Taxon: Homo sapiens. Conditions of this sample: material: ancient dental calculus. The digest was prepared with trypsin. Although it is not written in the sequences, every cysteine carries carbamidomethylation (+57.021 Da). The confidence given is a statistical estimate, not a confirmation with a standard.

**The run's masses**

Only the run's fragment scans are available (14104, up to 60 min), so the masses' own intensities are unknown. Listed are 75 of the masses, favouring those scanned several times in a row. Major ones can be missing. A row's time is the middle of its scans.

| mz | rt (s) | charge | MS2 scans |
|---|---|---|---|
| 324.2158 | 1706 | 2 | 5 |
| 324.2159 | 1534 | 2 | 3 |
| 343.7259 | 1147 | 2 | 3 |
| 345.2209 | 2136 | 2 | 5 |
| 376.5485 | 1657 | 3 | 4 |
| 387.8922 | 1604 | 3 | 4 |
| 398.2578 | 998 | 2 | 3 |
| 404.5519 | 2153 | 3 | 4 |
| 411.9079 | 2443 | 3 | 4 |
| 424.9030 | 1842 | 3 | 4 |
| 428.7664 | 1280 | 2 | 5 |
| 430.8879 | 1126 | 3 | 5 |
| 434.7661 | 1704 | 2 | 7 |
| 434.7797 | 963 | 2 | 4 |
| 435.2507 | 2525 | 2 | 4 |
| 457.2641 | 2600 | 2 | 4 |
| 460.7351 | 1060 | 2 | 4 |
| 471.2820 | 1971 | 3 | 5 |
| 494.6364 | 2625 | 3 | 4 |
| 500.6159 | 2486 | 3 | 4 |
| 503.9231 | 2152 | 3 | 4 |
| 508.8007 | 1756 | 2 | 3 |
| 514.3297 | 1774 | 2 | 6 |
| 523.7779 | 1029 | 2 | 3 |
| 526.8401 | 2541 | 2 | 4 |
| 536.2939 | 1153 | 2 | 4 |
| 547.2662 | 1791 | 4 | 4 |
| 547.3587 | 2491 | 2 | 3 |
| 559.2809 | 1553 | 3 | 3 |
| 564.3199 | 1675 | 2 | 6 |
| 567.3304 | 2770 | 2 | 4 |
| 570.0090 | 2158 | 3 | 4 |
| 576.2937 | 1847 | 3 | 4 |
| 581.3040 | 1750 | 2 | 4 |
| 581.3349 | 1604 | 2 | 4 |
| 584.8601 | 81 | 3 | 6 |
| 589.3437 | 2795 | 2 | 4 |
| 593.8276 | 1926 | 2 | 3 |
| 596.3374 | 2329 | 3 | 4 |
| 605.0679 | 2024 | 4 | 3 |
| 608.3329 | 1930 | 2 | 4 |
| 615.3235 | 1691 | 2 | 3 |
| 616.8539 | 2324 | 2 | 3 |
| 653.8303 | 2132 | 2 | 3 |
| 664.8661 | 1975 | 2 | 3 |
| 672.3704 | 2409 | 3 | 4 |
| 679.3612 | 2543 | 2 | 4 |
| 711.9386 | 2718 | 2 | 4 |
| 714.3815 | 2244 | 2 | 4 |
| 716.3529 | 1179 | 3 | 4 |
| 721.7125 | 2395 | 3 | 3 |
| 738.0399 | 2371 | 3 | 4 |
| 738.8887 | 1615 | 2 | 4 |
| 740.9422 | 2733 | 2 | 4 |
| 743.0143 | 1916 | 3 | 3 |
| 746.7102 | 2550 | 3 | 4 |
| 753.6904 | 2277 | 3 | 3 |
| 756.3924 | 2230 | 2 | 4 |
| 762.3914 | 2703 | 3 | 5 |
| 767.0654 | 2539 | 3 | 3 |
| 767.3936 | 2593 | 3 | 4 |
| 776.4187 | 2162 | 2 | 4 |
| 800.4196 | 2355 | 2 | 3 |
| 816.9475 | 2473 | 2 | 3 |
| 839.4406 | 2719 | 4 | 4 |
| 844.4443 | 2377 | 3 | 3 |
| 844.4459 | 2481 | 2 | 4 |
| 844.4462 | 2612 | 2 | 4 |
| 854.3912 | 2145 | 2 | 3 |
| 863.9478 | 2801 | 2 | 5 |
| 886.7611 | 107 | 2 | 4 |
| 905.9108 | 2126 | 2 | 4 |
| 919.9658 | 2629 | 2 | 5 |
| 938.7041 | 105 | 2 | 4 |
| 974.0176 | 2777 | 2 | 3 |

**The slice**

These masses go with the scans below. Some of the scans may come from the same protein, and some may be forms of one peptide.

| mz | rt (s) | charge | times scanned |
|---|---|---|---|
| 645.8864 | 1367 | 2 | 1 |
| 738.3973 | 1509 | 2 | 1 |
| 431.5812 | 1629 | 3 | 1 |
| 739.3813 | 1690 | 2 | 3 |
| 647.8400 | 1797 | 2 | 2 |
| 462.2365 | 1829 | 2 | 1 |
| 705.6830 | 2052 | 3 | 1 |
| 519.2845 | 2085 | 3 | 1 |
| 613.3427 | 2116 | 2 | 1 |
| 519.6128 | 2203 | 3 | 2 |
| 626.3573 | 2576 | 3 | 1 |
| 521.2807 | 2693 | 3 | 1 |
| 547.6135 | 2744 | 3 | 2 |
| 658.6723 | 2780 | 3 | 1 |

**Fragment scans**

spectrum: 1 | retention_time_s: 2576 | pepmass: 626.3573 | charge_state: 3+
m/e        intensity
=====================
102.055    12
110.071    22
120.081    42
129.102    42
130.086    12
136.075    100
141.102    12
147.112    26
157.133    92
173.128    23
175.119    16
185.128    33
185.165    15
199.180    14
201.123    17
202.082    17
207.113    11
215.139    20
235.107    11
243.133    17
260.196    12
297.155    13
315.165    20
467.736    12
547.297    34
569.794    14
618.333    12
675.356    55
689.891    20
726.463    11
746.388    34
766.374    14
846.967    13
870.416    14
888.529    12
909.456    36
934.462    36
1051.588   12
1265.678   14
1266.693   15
Matched peaks: 147.112 y1 +K | 260.196 y2 +I | 888.529 y7 | 1051.588 y8 +Y | 1265.678 y10 +DV | 689.891 y11^2 +I | 846.967 y14^2 +NSI | 185.128 b2 +AL | 129.102 y1-H2O | 130.086 y1-NH3 | 157.133 a2 | 297.155 int(LNS-H2O) | 315.165 int(LNS) | 110.071 imm. H | 136.075 imm. Y
Interpretation: ALNSIIDVYHKYSLIK
Match confidence: probable
Source protein: Protein S100-A8 (S100A8, P05109)

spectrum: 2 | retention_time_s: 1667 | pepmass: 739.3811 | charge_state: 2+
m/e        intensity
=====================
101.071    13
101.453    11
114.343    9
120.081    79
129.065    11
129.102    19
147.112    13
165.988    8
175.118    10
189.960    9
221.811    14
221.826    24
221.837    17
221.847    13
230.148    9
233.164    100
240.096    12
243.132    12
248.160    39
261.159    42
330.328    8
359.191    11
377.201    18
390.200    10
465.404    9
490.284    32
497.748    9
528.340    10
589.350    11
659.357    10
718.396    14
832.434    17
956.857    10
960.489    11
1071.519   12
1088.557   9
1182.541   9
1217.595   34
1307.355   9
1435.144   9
Matched peaks: 147.112 y1 +K | 248.160 y2 +T | 377.201 y3 +Q(+0.98) | 490.284 y4 +L | 589.350 y5 +V | 718.396 y6 +Q(+0.98) | 832.434 y7 +N | 960.489 y8 +Q | 1088.557 y9 +Q | 1217.595 y10 +E | 261.159 b2 +FL | 390.200 b3 +E | 129.102 y1-H2O | 230.148 y2-H2O | 359.191 y3-H2O | 1071.519 y9-NH3 | 233.164 a2 | 243.132 int(LE) | 101.071 imm. Q | 120.081 imm. F
Interpretation: FLEQQNQ(+0.98)VLQ(+0.98)TK
Match confidence: probable
Source protein: Keratin, type II cytoskeletal 1 (KRT1, P04264) (or a close relative), a common contaminant

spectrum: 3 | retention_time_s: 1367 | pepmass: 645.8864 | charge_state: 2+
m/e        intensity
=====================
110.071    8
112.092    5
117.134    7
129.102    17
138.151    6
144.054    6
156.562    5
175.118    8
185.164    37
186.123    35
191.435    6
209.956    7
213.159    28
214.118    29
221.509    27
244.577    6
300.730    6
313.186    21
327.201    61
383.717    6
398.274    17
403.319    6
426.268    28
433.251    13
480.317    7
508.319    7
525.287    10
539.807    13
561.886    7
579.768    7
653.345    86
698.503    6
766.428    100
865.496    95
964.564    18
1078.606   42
Matched peaks: 175.118 y1 +R | 525.287 y4 +HNV | 653.345 y6 +GA | 766.428 y7 +L | 383.717 y7^2 | 865.496 y8 +V | 433.251 y8^2 | 964.564 y9 +V | 1078.606 y10 +N | 539.807 y10^2 | 213.159 b2 +LV | 327.201 b3 +N | 426.268 b4 +V | 185.164 a2 | 398.274 a4 | 186.123 int(VN-CO) | 214.118 int(VN) | 313.186 int(VNV) | 110.071 imm. H
Interpretation: LVNVVLGAHNVR
Match confidence: secure
Source protein: Myeloblastin (PRTN3, P24158)

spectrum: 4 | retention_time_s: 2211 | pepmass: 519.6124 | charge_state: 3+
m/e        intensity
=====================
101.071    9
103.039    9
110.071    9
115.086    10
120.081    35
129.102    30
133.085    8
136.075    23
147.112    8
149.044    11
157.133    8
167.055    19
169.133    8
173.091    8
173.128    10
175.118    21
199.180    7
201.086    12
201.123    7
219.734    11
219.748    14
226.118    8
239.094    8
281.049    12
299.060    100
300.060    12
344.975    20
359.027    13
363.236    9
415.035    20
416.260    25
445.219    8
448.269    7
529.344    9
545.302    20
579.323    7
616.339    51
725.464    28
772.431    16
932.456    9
Matched peaks: 175.118 y1 +R | 416.260 y4 +GAL | 545.302 y5 +Q(+0.98) | 616.339 y6 +A | 772.431 y8 +GV | 932.456 y9 +C | 115.086 a2 | 101.071 imm. Q
Interpretation: AAQGLLACGVAQ(+0.98)GALR
Match confidence: probable
Source protein: Peptidoglycan recognition protein 1 (PGLYRP1, O75594)

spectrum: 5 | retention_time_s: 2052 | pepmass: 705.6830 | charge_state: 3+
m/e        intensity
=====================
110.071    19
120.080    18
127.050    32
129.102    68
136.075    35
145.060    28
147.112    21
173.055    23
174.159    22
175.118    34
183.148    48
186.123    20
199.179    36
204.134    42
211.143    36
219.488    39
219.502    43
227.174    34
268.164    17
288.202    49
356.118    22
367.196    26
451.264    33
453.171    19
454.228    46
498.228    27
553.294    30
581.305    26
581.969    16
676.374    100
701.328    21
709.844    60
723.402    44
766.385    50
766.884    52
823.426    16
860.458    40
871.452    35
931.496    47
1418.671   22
Matched peaks: 147.112 y1 +K | 204.134 y2 +G | 367.196 y3 +Y | 454.228 y4 +S | 553.294 y5 +V | 723.402 y7 +GI | 860.458 y8 +H | 931.496 y9 +A | 1418.671 y13 | 709.844 y13^2 | 766.385 y14^2 +L | 871.452 y16^2 +PL | 173.055 b2 +GD | 129.102 y1-H2O | 186.123 y2-H2O | 701.328 y13-NH3^2 | 356.118 b5-H2O | 453.171 b6-H2O | 145.060 a2 | 183.148 int(PL-CO) | 199.179 int(LL-CO) | 211.143 int(PL) | 227.174 int(LL) | 268.164 int(GPL) | 110.071 imm. H | 136.075 imm. Y | 766.884 y14^2+i
Interpretation: GDSGGPLLCNNVAHGIVSYGK
Match confidence: secure
Source protein: Cathepsin G (CTSG, P08311)

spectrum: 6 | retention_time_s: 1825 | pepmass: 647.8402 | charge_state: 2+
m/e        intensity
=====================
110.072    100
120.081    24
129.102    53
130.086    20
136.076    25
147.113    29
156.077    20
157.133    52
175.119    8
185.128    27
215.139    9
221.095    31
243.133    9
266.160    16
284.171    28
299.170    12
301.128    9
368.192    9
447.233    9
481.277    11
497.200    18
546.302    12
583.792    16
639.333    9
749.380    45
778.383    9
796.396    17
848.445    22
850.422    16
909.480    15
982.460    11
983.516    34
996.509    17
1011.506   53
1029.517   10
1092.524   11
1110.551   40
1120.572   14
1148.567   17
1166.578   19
Matched peaks: 147.113 y1 +K | 284.171 y2 +H | 447.233 y3 +Y | 546.302 y4 +V | 796.396 y6 +ID(+21.98) | 909.480 y7 +I | 996.509 y8 +S | 1110.551 y9 +N | 185.128 b2 +AL | 299.170 b3 +N | 749.380 b7 | 848.445 b8 +V | 1011.506 b9 +Y | 1148.567 b10 +H | 129.102 y1-H2O | 130.086 y1-NH3 | 266.160 y2-H2O | 778.383 y6-H2O | 368.192 b4-H2O | 481.277 b5-H2O | 157.133 a2 | 983.516 a9 | 1120.572 a10 | 301.128 int(YH) | 110.072 imm. H | 136.076 imm. Y
Interpretation: ALNSIIDVYHK with a sodium ion in place of a proton (+21.982 Da) (unlocalised)
Match confidence: probable
Source protein: Protein S100-A8 (S100A8, P05109)

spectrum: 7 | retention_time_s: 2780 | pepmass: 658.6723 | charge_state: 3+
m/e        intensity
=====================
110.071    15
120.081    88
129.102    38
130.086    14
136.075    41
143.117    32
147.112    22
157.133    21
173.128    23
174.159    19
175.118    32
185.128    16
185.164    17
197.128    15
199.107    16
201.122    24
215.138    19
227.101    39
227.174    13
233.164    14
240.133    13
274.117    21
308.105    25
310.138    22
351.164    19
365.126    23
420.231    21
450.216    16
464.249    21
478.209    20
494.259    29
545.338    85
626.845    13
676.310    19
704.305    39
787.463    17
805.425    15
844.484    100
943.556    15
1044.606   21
Matched peaks: 175.118 y1 +R | 545.338 y5 | 787.463 y7 +Q(+0.98)L | 844.484 y8 +G | 943.556 y9 +V | 1044.606 y10 +T | 308.105 b2 +FC | 365.126 b3 +G | 478.209 b4 +L | 704.305 b6 +PQ(+0.98) | 626.845 y12-H2O^2 | 450.216 a4 | 676.310 a6 | 173.128 int(TV-CO) | 199.107 int(PQ(+0.98)-CO) | 201.122 int(TV) | 227.101 int(PQ(+0.98)) | 120.081 imm. F
Interpretation: FCGLPQ(+0.98)PETVGQ(+0.98)LGTVLR
Match confidence: probable
Source protein: Myeloperoxidase (MPO, P05164)

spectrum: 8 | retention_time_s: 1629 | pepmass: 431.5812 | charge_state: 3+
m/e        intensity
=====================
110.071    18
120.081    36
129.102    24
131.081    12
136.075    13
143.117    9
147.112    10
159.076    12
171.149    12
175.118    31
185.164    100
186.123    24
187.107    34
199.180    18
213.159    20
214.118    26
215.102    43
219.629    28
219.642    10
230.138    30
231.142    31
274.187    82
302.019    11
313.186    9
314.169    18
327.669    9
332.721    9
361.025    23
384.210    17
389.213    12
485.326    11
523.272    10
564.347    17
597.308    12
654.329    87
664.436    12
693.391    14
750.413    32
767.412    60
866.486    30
Matched peaks: 175.118 y1 +R | 274.187 y2 +V | 389.213 y3 +N(+0.98) | 597.308 y5 +AH | 654.329 y6 +G | 327.669 y6^2 | 767.412 y7 +L | 384.210 y7^2 | 866.486 y8 +V | 213.159 b2 +LV | 185.164 a2 | 187.107 int(VN(+0.98)-CO) | 215.102 int(VN(+0.98)) | 314.169 int(VN(+0.98)V) | 110.071 imm. H
Interpretation: LVN(+0.98)VVLGAHN(+0.98)VR
Match confidence: probable
Source protein: Myeloblastin (PRTN3, P24158)

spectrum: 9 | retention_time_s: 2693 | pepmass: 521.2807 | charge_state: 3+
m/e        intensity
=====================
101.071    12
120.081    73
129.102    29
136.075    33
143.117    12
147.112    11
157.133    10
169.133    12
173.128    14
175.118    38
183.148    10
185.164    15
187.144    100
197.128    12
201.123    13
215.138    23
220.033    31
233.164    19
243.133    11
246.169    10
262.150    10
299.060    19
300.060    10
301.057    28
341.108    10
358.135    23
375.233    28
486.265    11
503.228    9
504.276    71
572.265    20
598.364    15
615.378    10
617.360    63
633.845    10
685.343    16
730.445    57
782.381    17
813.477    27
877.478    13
Matched peaks: 175.118 y1 +R | 262.150 y2 +S | 375.233 y3 +L | 504.276 y4 +Q(+0.98) | 617.360 y5 +L | 730.445 y6 +L | 877.478 y7 +M(+15.99) | 215.138 b2 +TI | 572.265 b5 +QND | 685.343 b6 +I | 486.265 y4-H2O | 813.477 y7-CH4SO | 197.128 b2-H2O | 187.144 a2 | 173.128 int(LS-CO) | 201.123 int(LS) | 243.133 int(LQ(+0.98)) | 358.135 int(QND) | 101.071 imm. Q
Interpretation: TIQNDIM(+15.99)LLQ(+0.98)LSR
Match confidence: secure
Source protein: Cathepsin G (CTSG, P08311)

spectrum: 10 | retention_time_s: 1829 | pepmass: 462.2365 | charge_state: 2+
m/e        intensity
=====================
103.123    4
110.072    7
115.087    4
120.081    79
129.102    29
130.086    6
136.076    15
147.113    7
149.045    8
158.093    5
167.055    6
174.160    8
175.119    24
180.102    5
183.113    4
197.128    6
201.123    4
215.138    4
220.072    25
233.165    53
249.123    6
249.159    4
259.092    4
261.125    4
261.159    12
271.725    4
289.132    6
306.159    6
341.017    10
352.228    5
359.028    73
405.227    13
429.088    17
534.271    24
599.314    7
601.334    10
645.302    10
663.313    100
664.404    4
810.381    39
Matched peaks: 175.119 y1 +R | 306.159 y2 +M | 405.227 y3 +V | 534.271 y4 +Q(+0.98) | 663.313 y5 +E | 810.381 y6 +F | 261.159 b2 +LF | 158.093 y1-NH3 | 289.132 y2-NH3 | 645.302 y5-H2O | 233.165 a2 | 259.092 int(EQ(+0.98)) | 120.081 imm. F
Interpretation: LFEQ(+0.98)VMR
Match confidence: secure
Source protein: Myeloperoxidase (MPO, P05164)

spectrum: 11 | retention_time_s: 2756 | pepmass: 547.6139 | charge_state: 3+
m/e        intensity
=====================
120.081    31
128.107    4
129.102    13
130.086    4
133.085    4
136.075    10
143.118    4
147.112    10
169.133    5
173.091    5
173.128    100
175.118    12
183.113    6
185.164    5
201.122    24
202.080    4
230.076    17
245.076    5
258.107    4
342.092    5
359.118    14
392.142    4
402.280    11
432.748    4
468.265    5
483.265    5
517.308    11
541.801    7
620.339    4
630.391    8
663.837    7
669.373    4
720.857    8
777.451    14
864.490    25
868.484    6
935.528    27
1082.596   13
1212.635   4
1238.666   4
Matched peaks: 175.118 y1 +R | 402.280 y3 +KV | 517.308 y4 +D | 630.391 y5 +I | 777.451 y6 +F | 864.490 y7 +S | 432.748 y7^2 | 935.528 y8 +A | 468.265 y8^2 | 1082.596 y9 +F | 541.801 y9^2 | 663.837 y11^2 +N(+0.98)Q(+0.98) | 720.857 y12^2 +N | 201.122 b2 +SL | 183.113 b2-H2O | 173.128 a2 | 202.080 int(NN(+0.98)-CO) | 230.076 int(NN(+0.98)) | 245.076 int(N(+0.98)Q(+0.98)) | 359.118 int(NN(+0.98)Q(+0.98)) | 392.142 int(N(+0.98)Q(+0.98)F) | 120.081 imm. F
Interpretation: SLNN(+0.98)Q(+0.98)FASFIDKVR
Match confidence: probable
Source protein: Keratin, type II cytoskeletal 1 (KRT1, P04264) (or a close relative), a common contaminant

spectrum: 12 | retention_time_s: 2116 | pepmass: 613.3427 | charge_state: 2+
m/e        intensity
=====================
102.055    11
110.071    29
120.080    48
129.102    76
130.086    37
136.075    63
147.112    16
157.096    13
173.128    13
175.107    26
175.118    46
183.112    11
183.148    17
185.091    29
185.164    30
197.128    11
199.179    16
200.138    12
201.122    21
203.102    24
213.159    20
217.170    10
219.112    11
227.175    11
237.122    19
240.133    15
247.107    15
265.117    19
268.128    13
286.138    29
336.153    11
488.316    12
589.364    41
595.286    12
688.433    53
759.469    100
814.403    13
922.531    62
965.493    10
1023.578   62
Matched peaks: 175.118 y1 +R | 488.316 y4 +SIL | 589.364 y5 +T | 688.433 y6 +V | 759.469 y7 +A | 922.531 y8 +Y | 1023.578 y9 +T | 203.102 b2 +TT | 185.091 b2-H2O | 286.138 b3-H2O | 175.107 a2 | 173.128 int(VT-CO) | 183.112 int(VT-H2O) | 199.179 int(IL-CO) | 201.122 int(VT) | 227.175 int(IL) | 237.122 int(TY-CO) | 247.107 int(TY-H2O) | 265.117 int(TY) | 336.153 int(TYA) | 136.075 imm. Y
Interpretation: TTTYAVTSILR
Match confidence: secure
Source protein: Immunoglobulin alpha-2 heavy chain (P0DOX2) (or a close relative)

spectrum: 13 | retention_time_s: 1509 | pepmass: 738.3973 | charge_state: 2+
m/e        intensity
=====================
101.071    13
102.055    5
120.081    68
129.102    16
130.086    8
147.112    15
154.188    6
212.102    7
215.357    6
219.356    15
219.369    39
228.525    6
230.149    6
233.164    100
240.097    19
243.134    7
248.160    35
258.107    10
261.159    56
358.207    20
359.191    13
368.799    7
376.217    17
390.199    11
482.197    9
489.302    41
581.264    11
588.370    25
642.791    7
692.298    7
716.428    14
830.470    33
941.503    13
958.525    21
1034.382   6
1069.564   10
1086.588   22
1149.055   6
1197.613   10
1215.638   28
Relative to scan 2, the neutral mass is about 1.97 Da lighter. Recurring here: scan 2's b2, b3, y1 and y2. Shifted by that mass: scan 2's y6 to 716.428, y7 to 830.470, y8 to 958.525, y9 to 1086.588, y10 to 1215.638.
Matched peaks: 147.112 y1 +K | 248.160 y2 +T | 376.217 y3 +Q | 489.302 y4 +L | 588.370 y5 +V | 716.428 y6 +Q | 830.470 y7 +N | 958.525 y8 +Q | 1086.588 y9 +Q | 1215.638 y10 +E | 261.159 b2 +FL | 390.199 b3 +E | 129.102 y1-H2O | 130.086 y1-NH3 | 230.149 y2-H2O | 358.207 y3-H2O | 359.191 y3-NH3 | 941.503 y8-NH3 | 1069.564 y9-NH3 | 1197.613 y10-H2O | 233.164 a2 | 240.097 int(EQ-H2O) | 243.134 int(LE) | 258.107 int(EQ) | 101.071 imm. Q | 102.055 imm. E | 120.081 imm. F
Interpretation: FLEQQNQVLQTK
Match confidence: secure
Source protein: Keratin, type II cytoskeletal 1 (KRT1, P04264) (or a close relative), a common contaminant

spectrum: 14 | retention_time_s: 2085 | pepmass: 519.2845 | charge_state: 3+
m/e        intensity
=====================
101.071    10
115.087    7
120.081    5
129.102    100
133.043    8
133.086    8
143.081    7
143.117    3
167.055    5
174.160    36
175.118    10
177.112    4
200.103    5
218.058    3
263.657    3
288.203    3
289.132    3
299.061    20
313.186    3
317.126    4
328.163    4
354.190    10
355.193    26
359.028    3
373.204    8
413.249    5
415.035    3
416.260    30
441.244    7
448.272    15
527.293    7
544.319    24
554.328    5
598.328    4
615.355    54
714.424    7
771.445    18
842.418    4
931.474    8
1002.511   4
Compared with scan 4, the neutral mass is about 0.98 Da lighter. Recurring here: that scan's y1 and y4. Moved by the same mass: scan 4's y5 to 544.319, y6 to 615.355, y8 to 771.445, y9 to 931.474.
Matched peaks: 175.118 y1 +R | 288.203 y2 +L | 416.260 y4 +GA | 544.319 y5 +Q | 615.355 y6 +A | 714.424 y7 +V | 771.445 y8 +G | 931.474 y9 +C | 1002.511 y10 +A | 143.081 b2 +AA | 328.163 b4 +QG | 441.244 b5 +L | 554.328 b6 +L | 842.418 b9 +ACG | 527.293 y5-NH3 | 598.328 y6-NH3 | 115.087 a2 | 413.249 a5 | 200.103 int(AQ) | 218.058 int(CG) | 317.126 int(CGV) | 101.071 imm. Q | 133.043 imm. C(cam)
Interpretation: AAQGLLACGVAQGALR
Match confidence: secure
Source protein: Peptidoglycan recognition protein 1 (PGLYRP1, O75594)

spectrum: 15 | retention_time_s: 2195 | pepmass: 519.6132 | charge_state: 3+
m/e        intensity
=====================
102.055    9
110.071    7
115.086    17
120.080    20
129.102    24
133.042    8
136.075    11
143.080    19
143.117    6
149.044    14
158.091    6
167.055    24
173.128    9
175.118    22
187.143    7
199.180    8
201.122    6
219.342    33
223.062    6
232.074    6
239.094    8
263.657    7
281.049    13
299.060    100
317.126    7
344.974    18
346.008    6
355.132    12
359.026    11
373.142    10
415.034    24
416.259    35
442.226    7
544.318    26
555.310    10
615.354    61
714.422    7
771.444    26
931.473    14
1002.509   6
Relative to scan 14, the neutral mass is about 0.99 Da heavier. Recurring here: scan 14's y1, y4, y5, y6, y7, y8, y9 and y10. Shifted by that mass: scan 14's b5 to 442.226, b6 to 555.310.
Matched peaks: 175.118 y1 +R | 416.259 y4 +GAL | 544.318 y5 +Q | 615.354 y6 +A | 714.422 y7 +V | 771.444 y8 +G | 931.473 y9 +C | 1002.509 y10 +A | 143.080 b2 +AA | 442.226 b5 +Q(+0.98)GL | 555.310 b6 +L | 158.091 y1-NH3 | 115.086 a2 | 317.126 int(CGV) | 133.042 imm. C(cam)
Interpretation: AAQ(+0.98)GLLACGVAQGALR
Match confidence: probable
Source protein: Peptidoglycan recognition protein 1 (PGLYRP1, O75594)

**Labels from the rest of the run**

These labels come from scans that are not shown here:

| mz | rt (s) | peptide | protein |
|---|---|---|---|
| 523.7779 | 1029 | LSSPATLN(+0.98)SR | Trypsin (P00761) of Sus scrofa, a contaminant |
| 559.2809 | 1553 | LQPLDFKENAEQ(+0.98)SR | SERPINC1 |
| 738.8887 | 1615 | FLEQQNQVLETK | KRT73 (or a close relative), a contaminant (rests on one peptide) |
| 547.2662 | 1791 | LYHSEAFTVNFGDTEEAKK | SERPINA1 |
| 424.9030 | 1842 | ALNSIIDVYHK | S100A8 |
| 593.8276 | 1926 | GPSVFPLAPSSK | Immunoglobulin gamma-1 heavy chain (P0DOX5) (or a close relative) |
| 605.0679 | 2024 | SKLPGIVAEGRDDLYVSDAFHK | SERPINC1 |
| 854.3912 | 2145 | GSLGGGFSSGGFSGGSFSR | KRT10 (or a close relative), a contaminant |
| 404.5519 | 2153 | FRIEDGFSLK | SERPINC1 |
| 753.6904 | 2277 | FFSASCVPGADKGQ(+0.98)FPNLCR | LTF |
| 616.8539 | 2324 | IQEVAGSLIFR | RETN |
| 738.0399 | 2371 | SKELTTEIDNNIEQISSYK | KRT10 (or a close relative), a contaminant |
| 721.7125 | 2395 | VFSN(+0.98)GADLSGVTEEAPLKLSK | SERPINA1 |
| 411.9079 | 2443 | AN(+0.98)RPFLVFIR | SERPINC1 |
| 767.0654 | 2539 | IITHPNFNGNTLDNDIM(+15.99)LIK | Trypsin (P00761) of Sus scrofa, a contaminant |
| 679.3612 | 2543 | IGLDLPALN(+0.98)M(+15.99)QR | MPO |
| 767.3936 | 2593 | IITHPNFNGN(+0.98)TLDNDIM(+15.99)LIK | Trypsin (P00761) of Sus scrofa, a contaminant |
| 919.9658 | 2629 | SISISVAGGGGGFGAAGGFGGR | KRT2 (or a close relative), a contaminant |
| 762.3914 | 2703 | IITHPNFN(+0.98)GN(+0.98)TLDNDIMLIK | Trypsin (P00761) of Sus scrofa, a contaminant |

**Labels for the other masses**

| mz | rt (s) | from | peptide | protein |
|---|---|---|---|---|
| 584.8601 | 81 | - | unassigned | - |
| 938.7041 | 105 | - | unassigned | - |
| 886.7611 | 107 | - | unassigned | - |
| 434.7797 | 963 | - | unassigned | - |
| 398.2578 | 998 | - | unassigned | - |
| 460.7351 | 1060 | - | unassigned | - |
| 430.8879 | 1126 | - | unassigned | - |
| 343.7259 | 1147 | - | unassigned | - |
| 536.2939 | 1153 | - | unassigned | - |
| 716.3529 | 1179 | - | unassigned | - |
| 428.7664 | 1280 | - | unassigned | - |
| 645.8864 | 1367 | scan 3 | LVNVVLGAHNVR | PRTN3 |
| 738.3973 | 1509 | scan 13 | FLEQQNQVLQTK | KRT1 (or a close relative), a contaminant |
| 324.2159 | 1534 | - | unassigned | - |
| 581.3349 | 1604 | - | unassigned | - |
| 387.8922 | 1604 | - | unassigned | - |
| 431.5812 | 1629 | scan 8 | LVN(+0.98)VVLGAHN(+0.98)VR | PRTN3 |
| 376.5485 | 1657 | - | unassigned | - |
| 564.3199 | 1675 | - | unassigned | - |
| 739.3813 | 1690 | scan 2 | FLEQQNQ(+0.98)VLQ(+0.98)TK | KRT1 (or a close relative), a contaminant |
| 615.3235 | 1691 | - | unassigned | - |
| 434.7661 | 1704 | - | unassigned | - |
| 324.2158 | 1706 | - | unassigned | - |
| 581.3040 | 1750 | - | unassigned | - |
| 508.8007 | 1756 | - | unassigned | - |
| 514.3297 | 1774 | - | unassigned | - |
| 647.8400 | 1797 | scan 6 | ALNSIIDVYHK + a sodium ion in place of a proton (+21.982 Da) (site open) | S100A8 |
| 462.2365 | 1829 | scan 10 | LFEQ(+0.98)VMR | MPO |
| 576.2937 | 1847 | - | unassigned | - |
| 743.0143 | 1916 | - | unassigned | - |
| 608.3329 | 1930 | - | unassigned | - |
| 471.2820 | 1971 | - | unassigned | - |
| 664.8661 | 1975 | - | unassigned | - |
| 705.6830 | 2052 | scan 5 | GDSGGPLLCNNVAHGIVSYGK | CTSG |
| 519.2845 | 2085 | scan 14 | AAQGLLACGVAQGALR | PGLYRP1 |
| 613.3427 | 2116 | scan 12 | TTTYAVTSILR | Immunoglobulin alpha-2 heavy chain (P0DOX2) (or a close relative) |
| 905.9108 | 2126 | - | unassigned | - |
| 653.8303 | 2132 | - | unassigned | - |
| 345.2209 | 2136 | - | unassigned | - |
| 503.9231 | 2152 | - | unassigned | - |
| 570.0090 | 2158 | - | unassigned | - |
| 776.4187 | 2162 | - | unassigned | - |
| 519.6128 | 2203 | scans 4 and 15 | AAQ(+0.98)GLLACGVAQGALR | PGLYRP1 |
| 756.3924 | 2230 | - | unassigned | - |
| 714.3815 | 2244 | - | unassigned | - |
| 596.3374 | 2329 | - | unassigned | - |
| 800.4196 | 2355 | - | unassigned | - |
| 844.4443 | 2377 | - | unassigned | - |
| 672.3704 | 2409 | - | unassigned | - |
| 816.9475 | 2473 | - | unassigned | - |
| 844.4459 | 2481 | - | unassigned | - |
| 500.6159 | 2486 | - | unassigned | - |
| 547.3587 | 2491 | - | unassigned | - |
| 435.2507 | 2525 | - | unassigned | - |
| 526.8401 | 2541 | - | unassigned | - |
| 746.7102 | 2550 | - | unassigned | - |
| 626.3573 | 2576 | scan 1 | ALNSIIDVYHKYSLIK | S100A8 |
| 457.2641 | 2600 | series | probably an ethoxylated polymer, one of a series 44.026 Da apart in neutral mass | - |
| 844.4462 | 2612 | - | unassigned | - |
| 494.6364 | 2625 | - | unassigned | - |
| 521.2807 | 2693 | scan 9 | TIQNDIM(+15.99)LLQ(+0.98)LSR | CTSG |
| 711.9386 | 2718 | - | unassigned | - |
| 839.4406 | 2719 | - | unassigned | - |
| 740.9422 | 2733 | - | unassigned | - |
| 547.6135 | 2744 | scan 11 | SLNN(+0.98)Q(+0.98)FASFIDKVR | KRT1 (or a close relative), a contaminant |
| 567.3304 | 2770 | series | probably an ethoxylated polymer, one of a series 44.026 Da apart in neutral mass | - |
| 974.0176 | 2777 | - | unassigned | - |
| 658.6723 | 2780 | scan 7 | FCGLPQ(+0.98)PETVGQ(+0.98)LGTVLR | MPO |
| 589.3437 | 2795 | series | probably an ethoxylated polymer, one of a series 44.026 Da apart in neutral mass | - |
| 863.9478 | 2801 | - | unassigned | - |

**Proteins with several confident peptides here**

- Scans 1 and 6: 2 peptides of Protein S100-A8 (S100A8, P05109). These scans cover residues 8-23 of its 93 residues.
- Scans 2, 11 and 13: 2 peptides of Keratin, type II cytoskeletal 1 (KRT1, P04264), a common contaminant. These scans cover residues 186-211 of its 644 residues. 1 of the peptides could also come from a close relative.
- Scans 5 and 9: 2 peptides of Cathepsin G (CTSG, P08311). These scans cover residues 104-116 and 199-219 of its 255 residues.
- Scans 7 and 10: 2 peptides of Myeloperoxidase (MPO, P05164). These scans cover residues 572-578 and 605-622 of its 745 residues.